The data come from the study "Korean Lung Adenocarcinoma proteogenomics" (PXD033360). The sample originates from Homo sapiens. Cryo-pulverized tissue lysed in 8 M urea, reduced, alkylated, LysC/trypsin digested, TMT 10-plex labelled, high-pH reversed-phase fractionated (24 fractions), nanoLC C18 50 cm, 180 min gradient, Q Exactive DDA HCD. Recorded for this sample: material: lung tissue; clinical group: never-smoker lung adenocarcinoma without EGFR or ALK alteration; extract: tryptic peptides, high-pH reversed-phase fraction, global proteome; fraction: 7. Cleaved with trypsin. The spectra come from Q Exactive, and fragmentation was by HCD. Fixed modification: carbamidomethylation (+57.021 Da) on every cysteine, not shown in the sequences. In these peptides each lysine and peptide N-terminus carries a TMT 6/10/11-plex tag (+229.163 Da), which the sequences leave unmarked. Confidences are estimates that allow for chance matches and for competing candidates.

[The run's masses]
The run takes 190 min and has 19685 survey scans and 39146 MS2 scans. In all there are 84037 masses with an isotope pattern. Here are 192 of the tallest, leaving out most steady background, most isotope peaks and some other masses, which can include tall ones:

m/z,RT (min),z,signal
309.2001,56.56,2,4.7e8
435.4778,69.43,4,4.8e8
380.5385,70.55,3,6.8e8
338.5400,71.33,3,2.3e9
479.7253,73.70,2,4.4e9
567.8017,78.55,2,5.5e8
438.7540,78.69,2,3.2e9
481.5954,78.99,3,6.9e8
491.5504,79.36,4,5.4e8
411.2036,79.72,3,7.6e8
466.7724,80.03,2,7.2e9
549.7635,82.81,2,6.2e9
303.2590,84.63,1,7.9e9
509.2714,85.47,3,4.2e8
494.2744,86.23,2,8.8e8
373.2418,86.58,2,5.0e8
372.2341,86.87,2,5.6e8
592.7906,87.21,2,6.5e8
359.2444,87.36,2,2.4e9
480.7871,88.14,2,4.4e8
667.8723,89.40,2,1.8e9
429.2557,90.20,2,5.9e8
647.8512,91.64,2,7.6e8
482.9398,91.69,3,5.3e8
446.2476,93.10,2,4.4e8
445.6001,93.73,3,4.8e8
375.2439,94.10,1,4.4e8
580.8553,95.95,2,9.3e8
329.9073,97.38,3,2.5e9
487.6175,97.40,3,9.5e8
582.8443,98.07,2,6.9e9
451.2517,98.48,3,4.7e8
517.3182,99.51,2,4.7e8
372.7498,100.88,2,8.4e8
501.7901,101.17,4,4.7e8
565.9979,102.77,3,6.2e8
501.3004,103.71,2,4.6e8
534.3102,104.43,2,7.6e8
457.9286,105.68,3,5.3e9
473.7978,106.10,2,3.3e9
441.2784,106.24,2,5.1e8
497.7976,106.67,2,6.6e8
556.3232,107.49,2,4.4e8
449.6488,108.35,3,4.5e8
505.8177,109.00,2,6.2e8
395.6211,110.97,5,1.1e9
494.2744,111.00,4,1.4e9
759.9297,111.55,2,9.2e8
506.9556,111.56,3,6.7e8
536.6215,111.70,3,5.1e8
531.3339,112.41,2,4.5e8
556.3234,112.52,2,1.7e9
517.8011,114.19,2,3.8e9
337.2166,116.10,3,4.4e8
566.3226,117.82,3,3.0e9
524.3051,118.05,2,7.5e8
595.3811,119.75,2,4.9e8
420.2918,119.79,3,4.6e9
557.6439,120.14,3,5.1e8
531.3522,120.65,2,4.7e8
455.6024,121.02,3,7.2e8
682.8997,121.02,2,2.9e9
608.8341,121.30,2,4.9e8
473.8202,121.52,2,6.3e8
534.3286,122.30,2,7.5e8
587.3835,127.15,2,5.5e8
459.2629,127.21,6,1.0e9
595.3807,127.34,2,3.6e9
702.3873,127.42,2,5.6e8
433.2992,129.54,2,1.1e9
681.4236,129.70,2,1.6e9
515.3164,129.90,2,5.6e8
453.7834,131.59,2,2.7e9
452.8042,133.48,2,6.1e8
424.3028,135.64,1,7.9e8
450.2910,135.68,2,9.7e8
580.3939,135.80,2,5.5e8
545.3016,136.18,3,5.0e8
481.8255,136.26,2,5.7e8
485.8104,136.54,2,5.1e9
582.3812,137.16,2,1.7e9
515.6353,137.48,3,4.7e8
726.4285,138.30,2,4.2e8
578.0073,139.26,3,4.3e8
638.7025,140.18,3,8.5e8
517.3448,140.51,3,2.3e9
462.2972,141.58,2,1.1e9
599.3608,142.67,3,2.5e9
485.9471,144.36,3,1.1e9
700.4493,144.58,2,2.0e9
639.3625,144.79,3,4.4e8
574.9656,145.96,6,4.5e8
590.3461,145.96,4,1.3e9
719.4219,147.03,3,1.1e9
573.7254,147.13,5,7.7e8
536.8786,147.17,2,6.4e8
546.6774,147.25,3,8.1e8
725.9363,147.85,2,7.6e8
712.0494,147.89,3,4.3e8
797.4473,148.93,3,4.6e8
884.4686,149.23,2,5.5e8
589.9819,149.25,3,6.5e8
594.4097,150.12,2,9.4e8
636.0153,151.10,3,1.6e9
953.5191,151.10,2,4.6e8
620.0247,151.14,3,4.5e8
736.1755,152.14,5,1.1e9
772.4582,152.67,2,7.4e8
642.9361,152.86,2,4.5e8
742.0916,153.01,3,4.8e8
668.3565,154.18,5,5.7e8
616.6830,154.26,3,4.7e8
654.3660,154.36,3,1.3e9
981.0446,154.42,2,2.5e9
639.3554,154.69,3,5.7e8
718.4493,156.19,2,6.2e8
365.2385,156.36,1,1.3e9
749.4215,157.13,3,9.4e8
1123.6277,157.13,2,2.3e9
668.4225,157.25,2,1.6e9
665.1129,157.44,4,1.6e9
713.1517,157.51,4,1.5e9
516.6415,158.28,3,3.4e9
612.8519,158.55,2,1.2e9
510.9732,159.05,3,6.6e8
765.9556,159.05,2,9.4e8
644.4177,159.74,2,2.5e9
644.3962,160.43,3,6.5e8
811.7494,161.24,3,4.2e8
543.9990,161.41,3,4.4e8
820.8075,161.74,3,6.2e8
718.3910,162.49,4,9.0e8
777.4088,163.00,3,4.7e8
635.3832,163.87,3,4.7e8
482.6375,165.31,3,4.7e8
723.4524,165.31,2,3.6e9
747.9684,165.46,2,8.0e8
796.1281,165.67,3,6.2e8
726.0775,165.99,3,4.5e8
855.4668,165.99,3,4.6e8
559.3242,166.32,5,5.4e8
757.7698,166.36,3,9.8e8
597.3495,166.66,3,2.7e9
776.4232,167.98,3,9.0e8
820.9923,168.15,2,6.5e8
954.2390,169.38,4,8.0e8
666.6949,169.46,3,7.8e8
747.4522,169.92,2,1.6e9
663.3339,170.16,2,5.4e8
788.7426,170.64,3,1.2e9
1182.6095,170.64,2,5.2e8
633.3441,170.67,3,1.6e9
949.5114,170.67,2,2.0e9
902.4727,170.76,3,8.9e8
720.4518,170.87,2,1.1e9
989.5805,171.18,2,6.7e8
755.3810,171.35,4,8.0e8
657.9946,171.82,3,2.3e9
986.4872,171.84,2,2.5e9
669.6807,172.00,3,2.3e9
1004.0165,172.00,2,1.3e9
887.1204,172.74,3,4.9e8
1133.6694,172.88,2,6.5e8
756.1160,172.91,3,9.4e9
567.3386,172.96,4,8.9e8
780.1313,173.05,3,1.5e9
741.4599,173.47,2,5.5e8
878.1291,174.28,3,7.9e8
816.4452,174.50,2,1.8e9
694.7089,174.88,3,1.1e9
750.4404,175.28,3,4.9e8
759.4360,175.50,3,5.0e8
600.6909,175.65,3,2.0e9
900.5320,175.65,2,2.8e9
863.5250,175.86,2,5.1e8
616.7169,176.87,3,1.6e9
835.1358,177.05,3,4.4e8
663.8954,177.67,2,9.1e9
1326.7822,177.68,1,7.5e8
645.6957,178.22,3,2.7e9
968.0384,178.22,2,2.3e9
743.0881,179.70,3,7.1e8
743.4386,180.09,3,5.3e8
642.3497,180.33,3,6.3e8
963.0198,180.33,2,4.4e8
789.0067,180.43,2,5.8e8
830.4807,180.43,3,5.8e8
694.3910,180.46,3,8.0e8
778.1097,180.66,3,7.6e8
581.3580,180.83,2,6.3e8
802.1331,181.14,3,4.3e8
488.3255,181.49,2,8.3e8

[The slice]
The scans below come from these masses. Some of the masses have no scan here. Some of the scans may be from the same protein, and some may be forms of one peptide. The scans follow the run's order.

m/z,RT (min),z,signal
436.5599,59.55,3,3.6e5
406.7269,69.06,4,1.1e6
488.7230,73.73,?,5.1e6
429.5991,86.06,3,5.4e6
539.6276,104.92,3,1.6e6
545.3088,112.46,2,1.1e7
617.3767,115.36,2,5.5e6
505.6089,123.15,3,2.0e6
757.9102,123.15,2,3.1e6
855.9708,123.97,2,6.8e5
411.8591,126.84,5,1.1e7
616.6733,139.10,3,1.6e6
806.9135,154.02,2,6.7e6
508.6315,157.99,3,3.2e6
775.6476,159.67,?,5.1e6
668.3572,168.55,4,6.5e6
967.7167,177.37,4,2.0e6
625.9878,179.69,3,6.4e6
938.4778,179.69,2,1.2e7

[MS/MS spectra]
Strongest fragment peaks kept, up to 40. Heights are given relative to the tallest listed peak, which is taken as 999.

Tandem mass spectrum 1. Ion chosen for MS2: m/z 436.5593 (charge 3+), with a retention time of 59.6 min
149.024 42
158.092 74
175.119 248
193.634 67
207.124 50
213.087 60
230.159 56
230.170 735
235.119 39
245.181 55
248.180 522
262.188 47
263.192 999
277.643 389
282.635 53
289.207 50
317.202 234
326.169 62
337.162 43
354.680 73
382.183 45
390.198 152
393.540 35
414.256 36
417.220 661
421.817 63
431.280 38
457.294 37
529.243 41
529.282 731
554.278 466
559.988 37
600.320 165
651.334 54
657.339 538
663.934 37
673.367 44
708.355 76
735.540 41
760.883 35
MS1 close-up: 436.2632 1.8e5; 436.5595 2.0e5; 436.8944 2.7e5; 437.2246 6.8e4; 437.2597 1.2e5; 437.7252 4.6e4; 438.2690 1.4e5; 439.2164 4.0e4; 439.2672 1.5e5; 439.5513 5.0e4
Peptide matches: no confident match

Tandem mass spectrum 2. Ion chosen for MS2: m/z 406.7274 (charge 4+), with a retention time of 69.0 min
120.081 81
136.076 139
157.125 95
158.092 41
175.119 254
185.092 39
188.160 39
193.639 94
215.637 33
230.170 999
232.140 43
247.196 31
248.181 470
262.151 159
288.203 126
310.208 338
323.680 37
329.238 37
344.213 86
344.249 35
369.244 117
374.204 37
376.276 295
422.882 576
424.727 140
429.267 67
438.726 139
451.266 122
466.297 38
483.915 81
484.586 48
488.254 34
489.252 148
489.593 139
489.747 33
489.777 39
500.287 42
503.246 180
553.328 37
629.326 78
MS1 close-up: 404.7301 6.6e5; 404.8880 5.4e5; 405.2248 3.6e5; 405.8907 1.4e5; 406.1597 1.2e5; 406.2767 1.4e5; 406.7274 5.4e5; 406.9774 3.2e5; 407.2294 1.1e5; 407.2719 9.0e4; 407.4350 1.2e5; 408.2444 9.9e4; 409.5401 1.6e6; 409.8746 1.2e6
Peptide matches:
  RMETEESRK - very strong
Identified fragments: {"y1+": 376.276, "y3++": 310.208, "y6++": 489.777, "b1++": 193.639, "b3++": 323.680, "b4++": 374.204, "b5++": 438.726, "b6++": 503.246, "b2-NH3+": 500.287, "b3-NH3+": 629.326, "tag ion": 230.170}

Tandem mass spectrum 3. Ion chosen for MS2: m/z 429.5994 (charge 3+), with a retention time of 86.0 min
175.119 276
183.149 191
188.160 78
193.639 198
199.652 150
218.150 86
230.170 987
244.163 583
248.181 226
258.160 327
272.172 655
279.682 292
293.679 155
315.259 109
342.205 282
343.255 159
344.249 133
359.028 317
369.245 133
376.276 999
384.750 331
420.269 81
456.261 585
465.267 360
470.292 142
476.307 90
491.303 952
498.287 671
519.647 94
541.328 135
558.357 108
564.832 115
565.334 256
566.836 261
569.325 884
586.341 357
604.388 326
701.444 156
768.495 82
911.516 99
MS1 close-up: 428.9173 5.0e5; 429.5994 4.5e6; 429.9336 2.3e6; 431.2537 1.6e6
Peptide matches:
  REAPIDK - very strong
Identified fragments: {"y1+": 376.276, "y2+": 491.303, "y3+": 604.388, "y4+": 701.444, "b1++": 193.639, "b2++": 258.160, "b3++": 293.679, "b4++": 342.205, "b6+": 911.516, "b6++": 456.261, "b2-NH3+": 498.287, "b3-NH3+": 569.325, "a3+": 558.357, "tag ion": 230.170}

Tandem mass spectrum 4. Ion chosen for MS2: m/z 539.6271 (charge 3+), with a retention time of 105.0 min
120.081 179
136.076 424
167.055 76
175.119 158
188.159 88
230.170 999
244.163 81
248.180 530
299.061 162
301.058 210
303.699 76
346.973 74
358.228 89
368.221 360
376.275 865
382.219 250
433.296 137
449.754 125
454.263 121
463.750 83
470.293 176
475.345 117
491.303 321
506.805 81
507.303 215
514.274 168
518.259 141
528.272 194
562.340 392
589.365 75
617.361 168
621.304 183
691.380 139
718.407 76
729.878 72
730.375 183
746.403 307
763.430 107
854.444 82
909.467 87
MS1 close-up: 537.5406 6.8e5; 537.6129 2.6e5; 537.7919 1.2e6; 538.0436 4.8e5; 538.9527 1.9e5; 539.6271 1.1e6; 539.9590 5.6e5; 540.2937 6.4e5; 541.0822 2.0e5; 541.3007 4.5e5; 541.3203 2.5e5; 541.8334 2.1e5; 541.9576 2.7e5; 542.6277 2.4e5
Peptide matches:
  RTFEYEADK - very strong
Identified fragments: {"y1+": 376.275, "y2+": 491.303, "y3+": 562.340, "y4+": 691.380, "y5+": 854.444, "b2++": 244.163, "b4+": 763.430, "b4++": 382.219, "b5++": 463.750, "b6++": 528.272, "b8++": 621.304, "b2-NH3+": 470.293, "b3-NH3+": 617.361, "b4-NH3+": 746.403, "b5-NH3+": 909.467, "immonium F": 120.081, "immonium Y": 136.076, "tag ion": 230.170}

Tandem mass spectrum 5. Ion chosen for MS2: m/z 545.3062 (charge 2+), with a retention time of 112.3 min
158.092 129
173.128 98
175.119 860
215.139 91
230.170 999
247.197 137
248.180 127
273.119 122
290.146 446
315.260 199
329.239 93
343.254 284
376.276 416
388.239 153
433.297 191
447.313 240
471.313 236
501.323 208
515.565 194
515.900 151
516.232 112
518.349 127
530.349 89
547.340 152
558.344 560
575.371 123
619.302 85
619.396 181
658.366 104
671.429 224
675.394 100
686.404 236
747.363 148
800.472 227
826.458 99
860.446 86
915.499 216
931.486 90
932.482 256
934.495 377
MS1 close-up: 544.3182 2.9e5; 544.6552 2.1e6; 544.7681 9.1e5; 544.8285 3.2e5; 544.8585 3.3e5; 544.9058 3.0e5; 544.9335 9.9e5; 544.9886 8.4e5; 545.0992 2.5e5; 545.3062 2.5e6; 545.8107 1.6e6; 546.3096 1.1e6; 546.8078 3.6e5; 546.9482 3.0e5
Peptide matches:
  IQSLEDR - very strong
Identified fragments: {"y1+": 175.119, "y2+": 290.146, "y5+": 619.302, "y6+": 747.363, "b1+": 343.254, "b2+": 471.313, "b3+": 558.344, "b4+": 671.429, "b5+": 800.472, "b6+": 915.499, "y1-NH3+": 158.092, "y2-NH3+": 273.119, "a1+": 315.260, "a3+": 530.349, "tag ion": 230.170}
Probable co-eluting peptide: ASLGQASIQNGK, 3+, precursor 544.65. Ions: y1+ 376.276, b2+ 388.239, y2+ 433.297, b3+ 501.323, y3+ 547.340, y4+ 675.394, b5+ 686.404

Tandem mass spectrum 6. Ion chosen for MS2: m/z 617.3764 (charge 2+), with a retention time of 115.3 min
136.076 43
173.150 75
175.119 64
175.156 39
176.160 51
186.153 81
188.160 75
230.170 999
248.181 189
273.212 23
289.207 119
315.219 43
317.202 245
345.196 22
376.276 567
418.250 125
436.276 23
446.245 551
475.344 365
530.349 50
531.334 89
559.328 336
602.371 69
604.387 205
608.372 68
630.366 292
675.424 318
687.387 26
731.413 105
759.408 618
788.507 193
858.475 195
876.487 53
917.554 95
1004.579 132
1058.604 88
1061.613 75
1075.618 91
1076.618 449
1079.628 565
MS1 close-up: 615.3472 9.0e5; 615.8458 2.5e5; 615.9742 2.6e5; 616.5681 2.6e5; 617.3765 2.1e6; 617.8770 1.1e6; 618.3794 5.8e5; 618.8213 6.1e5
Peptide matches:
  SELAEVK - very strong
Identified fragments: {"y1+": 376.276, "y2+": 475.344, "y3+": 604.387, "y4+": 675.424, "y5+": 788.507, "y6+": 917.554, "b1+": 317.202, "b2+": 446.245, "b3+": 559.328, "b4+": 630.366, "b5+": 759.408, "b6+": 858.475, "a1+": 289.207, "a2+": 418.250, "a3+": 531.334, "a4+": 602.371, "a5+": 731.413, "precursor-H2O++": 608.372, "tag ion": 230.170}

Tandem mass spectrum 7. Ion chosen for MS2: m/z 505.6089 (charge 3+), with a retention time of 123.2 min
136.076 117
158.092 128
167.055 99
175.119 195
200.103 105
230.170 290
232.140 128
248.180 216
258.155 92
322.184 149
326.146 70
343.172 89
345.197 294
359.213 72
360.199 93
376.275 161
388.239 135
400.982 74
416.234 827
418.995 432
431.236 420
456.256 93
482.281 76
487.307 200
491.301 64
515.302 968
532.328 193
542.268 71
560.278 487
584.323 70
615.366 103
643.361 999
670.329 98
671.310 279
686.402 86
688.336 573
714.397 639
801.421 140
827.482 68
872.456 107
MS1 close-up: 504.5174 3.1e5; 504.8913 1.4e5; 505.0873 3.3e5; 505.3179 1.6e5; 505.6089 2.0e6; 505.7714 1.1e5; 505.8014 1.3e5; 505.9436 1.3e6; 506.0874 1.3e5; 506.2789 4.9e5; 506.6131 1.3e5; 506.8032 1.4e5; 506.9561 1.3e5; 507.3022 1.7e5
Peptide matches:
  DAVQALQEAQGR - very strong
Identified fragments: {"y1+": 175.119, "y2+": 232.140, "y3+": 360.199, "y4+": 431.236, "y5+": 560.278, "y6+": 688.336, "y7+": 801.421, "y8+": 872.456, "b1+": 345.197, "b2+": 416.234, "b3+": 515.302, "b4+": 643.361, "b5+": 714.397, "b6+": 827.482, "y1-NH3+": 158.092, "y3-NH3+": 343.172, "y5-H2O+": 542.268, "y6-H2O+": 670.329, "y6-NH3+": 671.310, "a2+": 388.239, "a3+": 487.307, "a4+": 615.366, "a5+": 686.402, "int. QA": 200.103, "tag ion": 230.170}

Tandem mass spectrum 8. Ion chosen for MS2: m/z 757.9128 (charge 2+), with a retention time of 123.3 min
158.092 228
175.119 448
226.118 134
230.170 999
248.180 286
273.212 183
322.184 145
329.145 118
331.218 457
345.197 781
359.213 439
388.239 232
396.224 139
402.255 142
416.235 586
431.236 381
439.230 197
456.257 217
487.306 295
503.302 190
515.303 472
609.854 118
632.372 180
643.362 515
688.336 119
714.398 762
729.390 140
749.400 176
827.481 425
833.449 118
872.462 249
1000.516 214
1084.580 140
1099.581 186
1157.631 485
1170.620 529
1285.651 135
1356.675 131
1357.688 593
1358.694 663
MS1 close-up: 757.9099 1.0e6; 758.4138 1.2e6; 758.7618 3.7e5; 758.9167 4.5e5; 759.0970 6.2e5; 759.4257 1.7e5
Same neutral mass as scan 7, at another charge and at about the same time. Shared peaks include that scan's b3+, b4+, b5+, b6+, y1+, y4+, y6+ and y8+.
Peptide matches:
  DAVQALQEAQGR - very strong
Identified fragments: {"y1+": 175.119, "y4+": 431.236, "y6+": 688.336, "y8+": 872.462, "y9+": 1000.516, "y10+": 1099.581, "y11+": 1170.620, "b1+": 345.197, "b2+": 416.235, "b3+": 515.303, "b4+": 643.362, "b5+": 714.398, "b6+": 827.481, "b8+": 1084.580, "y1-NH3+": 158.092, "a2+": 388.239, "a3+": 487.306, "precursor-NH3++": 749.400, "int. QEA": 329.145, "tag ion": 230.170}

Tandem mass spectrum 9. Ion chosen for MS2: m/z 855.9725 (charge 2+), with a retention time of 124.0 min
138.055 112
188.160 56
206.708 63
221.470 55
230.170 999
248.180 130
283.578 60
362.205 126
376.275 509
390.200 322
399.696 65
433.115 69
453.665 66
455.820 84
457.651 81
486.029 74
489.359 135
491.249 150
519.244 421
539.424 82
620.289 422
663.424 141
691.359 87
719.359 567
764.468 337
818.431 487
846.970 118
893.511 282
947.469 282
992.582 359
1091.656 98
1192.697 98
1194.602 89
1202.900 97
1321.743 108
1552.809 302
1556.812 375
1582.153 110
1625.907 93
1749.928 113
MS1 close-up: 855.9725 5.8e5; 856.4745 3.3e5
Peptide matches:
  CETVVETSSLK - very strong
Identified fragments: {"y1+": 376.275, "y2+": 489.359, "y4+": 663.424, "y5+": 764.468, "y6+": 893.511, "y7+": 992.582, "y8+": 1091.656, "y9+": 1192.697, "y10+": 1321.743, "b1+": 390.200, "b2+": 519.244, "b3+": 620.289, "b4+": 719.359, "b5+": 818.431, "b6+": 947.469, "a1+": 362.205, "a2+": 491.249, "a4+": 691.359, "precursor-H2O++": 846.970, "tag ion": 230.170}

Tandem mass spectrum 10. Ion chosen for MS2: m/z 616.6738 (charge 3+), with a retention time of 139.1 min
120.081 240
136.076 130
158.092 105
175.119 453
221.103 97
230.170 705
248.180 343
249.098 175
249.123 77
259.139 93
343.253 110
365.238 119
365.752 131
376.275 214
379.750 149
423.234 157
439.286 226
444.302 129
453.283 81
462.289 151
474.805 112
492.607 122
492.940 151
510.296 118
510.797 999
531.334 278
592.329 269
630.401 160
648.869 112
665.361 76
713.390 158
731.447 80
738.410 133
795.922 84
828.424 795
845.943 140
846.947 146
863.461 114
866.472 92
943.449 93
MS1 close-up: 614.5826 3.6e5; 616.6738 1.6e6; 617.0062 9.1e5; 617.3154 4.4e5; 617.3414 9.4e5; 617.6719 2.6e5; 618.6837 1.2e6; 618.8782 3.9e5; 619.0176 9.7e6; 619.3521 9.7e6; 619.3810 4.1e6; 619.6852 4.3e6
Peptide matches:
  KGNFN(deam)YIEFTR - very strong
Identified fragments: {"y1+": 175.119, "y3+": 423.234, "y5+": 665.361, "y6+": 828.424, "y7+": 943.449, "b3++": 379.750, "b4++": 453.283, "b5++": 510.797, "b6++": 592.329, "b7++": 648.869, "b8++": 713.390, "y1-NH3+": 158.092, "y2-NH3+": 259.139, "int. FT": 249.123, "immonium F": 120.081, "immonium Y": 136.076, "tag ion": 230.170}

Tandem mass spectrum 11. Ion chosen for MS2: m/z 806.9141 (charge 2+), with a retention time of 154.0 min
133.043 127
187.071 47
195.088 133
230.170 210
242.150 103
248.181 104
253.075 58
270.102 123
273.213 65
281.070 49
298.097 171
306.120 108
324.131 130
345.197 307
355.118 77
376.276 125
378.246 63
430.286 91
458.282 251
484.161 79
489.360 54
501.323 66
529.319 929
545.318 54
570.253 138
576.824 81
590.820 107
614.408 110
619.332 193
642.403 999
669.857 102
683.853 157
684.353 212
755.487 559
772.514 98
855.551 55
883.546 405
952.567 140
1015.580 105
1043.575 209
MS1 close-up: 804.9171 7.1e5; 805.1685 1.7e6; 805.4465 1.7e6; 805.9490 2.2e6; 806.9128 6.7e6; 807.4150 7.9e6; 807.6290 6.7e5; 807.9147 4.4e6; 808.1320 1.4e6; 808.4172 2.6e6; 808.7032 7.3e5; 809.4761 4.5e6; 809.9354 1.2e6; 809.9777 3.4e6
Peptide matches:
  DLAILQCHGELD - very strong
Identified fragments: {"y5+": 570.253, "b1+": 345.197, "b2+": 458.282, "b3+": 529.319, "b4+": 642.403, "b5+": 755.487, "b6+": 883.546, "b7+": 1043.575, "b8++": 590.820, "b9++": 619.332, "b10++": 683.853, "a2+": 430.286, "a3+": 501.323, "a4+": 614.408, "a6+": 855.551, "a7+": 1015.580, "int. GE": 187.071, "int. HG": 195.088, "int. LQ": 242.150, "int. CH-CO": 270.102, "int. CH": 298.097, "int. HGE-H2O": 306.120, "int. HGE": 324.131, "int. CHG": 355.118, "int. CHGE": 484.161, "immonium C(cam)": 133.043, "tag ion": 230.170, "b10++ 13C": 684.353}

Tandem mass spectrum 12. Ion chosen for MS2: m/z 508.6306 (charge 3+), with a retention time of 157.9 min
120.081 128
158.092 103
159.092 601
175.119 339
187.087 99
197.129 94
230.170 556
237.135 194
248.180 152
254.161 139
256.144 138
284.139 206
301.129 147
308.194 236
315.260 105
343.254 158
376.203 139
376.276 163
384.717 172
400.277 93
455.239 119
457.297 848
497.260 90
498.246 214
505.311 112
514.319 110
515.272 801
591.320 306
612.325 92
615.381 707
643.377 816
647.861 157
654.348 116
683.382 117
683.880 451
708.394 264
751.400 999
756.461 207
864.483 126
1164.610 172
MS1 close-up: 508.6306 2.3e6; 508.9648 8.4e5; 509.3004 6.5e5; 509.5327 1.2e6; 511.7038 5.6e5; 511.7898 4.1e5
Peptide matches:
  LGGWLPRPWGR - very strong
Identified fragments: {"y1+": 175.119, "y4+": 515.272, "y6++": 384.717, "y10++": 591.320, "b1+": 343.254, "b2+": 400.277, "b3+": 457.297, "b4+": 643.377, "b5+": 756.461, "b7++": 505.311, "y1-NH3+": 158.092, "y4-H2O+": 497.260, "y4-NH3+": 498.246, "y5-NH3+": 654.348, "y6-NH3+": 751.400, "y6-NH3++": 376.203, "y7-NH3+": 864.483, "y10-NH3+": 1164.610, "a1+": 315.260, "a4+": 615.381, "int. PR": 254.161, "int. PW-CO": 256.144, "int. PW": 284.139, "int. GGW": 301.129, "immonium W": 159.092, "tag ion": 230.170}

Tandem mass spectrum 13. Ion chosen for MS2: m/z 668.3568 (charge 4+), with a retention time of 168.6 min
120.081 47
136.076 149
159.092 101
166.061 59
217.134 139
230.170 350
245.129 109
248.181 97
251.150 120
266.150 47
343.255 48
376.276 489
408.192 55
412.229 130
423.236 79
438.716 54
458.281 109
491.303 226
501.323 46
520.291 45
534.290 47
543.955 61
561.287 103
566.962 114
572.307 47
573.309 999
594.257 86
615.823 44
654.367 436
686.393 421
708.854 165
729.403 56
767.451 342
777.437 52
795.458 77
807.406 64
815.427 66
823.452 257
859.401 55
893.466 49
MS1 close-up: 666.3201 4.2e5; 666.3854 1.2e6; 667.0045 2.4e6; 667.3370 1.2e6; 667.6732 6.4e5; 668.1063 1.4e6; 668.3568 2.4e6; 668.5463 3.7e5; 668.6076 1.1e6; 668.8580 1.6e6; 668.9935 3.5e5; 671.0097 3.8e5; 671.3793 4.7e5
Peptide matches:
  LDDIHPFYADLM(ox)NILYDK - strong
Identified fragments: {"y1+": 376.276, "y2+": 491.303, "y3+": 654.367, "y4+": 767.451, "b1+": 343.255, "b2+": 458.281, "b3+": 573.309, "b4+": 686.393, "b5+": 823.452, "b5++": 412.229, "b7++": 534.290, "b8++": 615.823, "b10++": 708.854, "a5+": 795.458, "int. PF-CO": 217.134, "int. PF": 245.129, "int. IH": 251.150, "int. PFY": 408.192, "int. PFYAD": 594.257, "immonium F": 120.081, "immonium Y": 136.076, "tag ion": 230.170}

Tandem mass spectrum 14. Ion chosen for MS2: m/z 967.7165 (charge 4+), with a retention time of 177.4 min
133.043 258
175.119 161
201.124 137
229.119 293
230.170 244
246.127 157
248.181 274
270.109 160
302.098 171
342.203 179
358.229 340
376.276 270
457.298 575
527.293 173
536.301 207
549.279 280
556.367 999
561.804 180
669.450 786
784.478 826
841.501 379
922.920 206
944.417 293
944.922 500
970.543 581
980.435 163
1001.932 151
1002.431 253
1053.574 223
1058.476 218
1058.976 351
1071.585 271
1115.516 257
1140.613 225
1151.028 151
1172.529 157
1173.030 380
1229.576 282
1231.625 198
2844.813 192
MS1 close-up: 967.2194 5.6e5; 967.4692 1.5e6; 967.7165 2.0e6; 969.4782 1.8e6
Peptide matches:
  QVVIDGETCLLDILDTAGQEEYSAMRDQYM(ox)R as its M+3 isotope - weak
  QVVIDGETCLLDILDTAGQEEYSAM(ox)RDQYMR as its M+3 isotope - very weak
The doubt is over which residue is modified.
Identified fragments for the first candidate: {"y1+": 175.119, "b1+": 358.229, "b2+": 457.298, "b3+": 556.367, "b4+": 669.450, "b5+": 784.478, "b6+": 841.501, "b7+": 970.543, "b8+": 1071.585, "b9+": 1231.625, "y4-CH4SO+": 549.279, "b8-H2O+": 1053.574, "int. ID-CO": 201.124, "int. ID": 229.119, "int. DGE": 302.098, "int. LLD": 342.203, "immonium C(cam)": 133.043, "tag ion": 230.170}

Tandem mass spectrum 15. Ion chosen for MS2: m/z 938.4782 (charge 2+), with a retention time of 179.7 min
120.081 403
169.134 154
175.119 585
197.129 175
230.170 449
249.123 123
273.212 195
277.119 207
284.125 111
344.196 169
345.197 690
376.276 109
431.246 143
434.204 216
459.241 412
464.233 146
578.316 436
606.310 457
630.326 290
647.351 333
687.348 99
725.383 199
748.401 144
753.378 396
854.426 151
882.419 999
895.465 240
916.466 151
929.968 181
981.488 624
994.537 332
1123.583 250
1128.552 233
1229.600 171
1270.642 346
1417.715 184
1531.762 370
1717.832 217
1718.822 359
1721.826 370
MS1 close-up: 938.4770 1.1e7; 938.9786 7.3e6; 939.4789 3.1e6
Peptide matches:
  DNFFEVFTPVFER - very strong
Identified fragments: {"y1+": 175.119, "y5+": 647.351, "y6+": 748.401, "y7+": 895.465, "y8+": 994.537, "y9+": 1123.583, "y10+": 1270.642, "y11+": 1417.715, "y12+": 1531.762, "b1+": 345.197, "b2+": 459.241, "b3+": 606.310, "b4+": 753.378, "b5+": 882.419, "b6+": 981.488, "b7+": 1128.552, "b8+": 1229.600, "y3-NH3+": 434.204, "y5-NH3+": 630.326, "a2+": 431.246, "a3+": 578.316, "a4+": 725.383, "a5+": 854.426, "precursor-NH3++": 929.968, "int. PV-CO": 169.134, "int. PV": 197.129, "int. FT": 249.123, "int. FE": 277.119, "int. PVF": 344.196, "immonium F": 120.081, "tag ion": 230.170}

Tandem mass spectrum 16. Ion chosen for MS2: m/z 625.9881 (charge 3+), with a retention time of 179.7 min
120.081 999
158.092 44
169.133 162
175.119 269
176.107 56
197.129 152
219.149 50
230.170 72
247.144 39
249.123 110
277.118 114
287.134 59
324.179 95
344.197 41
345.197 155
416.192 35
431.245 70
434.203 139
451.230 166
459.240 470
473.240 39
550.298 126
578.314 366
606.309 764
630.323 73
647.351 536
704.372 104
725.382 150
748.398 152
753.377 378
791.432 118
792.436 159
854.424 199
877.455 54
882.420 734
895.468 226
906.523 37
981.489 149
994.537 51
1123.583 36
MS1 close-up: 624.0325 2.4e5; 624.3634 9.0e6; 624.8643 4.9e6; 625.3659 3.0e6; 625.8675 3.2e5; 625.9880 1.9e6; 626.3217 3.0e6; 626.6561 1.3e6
Same neutral mass as scan 15, at another charge and at about the same time. Recurring here: that scan's b5+, b6+, y1+, y5+, y6+, y7+, y8+ and y9+.
Peptide matches:
  DNFFEVFTPVFER - very strong
Identified fragments: {"y1+": 175.119, "y3+": 451.230, "y4+": 550.298, "y5+": 647.351, "y5++": 324.179, "y6+": 748.398, "y7+": 895.468, "y8+": 994.537, "y9+": 1123.583, "y11+++": 473.240, "b1+": 345.197, "b2+": 459.240, "b3+": 606.309, "b4+": 753.377, "b5+": 882.420, "b6+": 981.489, "y1-NH3+": 158.092, "y2-NH3+": 287.134, "y3-NH3+": 434.203, "y5-NH3+": 630.323, "y7-H2O+": 877.455, "a2+": 431.245, "a3+": 578.314, "a4+": 725.382, "a5+": 854.424, "int. PV-CO": 169.133, "int. PV": 197.129, "int. VF-CO": 219.149, "int. VF": 247.144, "int. FT": 249.123, "int. FE": 277.118, "int. PVF": 344.197, "immonium F": 120.081, "tag ion": 230.170}

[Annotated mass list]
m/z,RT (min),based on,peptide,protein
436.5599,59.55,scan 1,no label,-
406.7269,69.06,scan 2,RMETEESRK,GTPBP4
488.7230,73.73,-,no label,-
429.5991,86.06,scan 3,REAPIDK,MYL12A (or a close relative)
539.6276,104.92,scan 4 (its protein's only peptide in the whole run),RTFEYEADK,DENND2B (rests on one peptide)
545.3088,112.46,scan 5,IQSLEDR,EMILIN2
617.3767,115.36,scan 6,SELAEVK,EMILIN2
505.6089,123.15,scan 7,DAVQALQEAQGR,CLEC11A
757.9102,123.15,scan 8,DAVQALQEAQGR,CLEC11A
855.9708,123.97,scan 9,CETVVETSSLK,EFTUD2
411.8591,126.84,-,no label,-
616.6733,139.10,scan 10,KGNFN(deam)YIEFTR,MYL12A (or a close relative)
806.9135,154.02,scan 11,DLAILQCHGELD,LYPLA2
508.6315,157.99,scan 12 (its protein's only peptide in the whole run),LGGWLPRPWGR,C6orf47 (rests on one peptide)
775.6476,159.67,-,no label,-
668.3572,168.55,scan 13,LDDIHPFYADLM(ox)NILYDK,GTPBP4
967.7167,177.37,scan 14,QVVIDGETCLLDILDTAGQEEYSAMRDQYM(ox)R as its M+3 isotope (site uncertain),NRAS (or a close relative)
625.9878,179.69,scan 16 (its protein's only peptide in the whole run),DNFFEVFTPVFER,DNAJC2 (rests on one peptide)
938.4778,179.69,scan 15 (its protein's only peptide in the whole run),DNFFEVFTPVFER,DNAJC2 (rests on one peptide)

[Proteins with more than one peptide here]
- Scans 2 and 13: 2 peptides of GTP-binding protein 4 (GTPBP4, Q9BZE4). These scans cover residues 72-89 and 387-395 of its 634 residues.
- Scans 3 and 10: 2 peptides of Myosin regulatory light chain 12A (MYL12A, P19105). These scans cover residues 143-160 of its 171 residues. Each could also come from a close relative.
- Scans 5 and 6: 2 peptides of EMILIN-2 (EMILIN2, Q9BXX0). These scans cover residues 264-270 and 494-500 of its 1053 residues.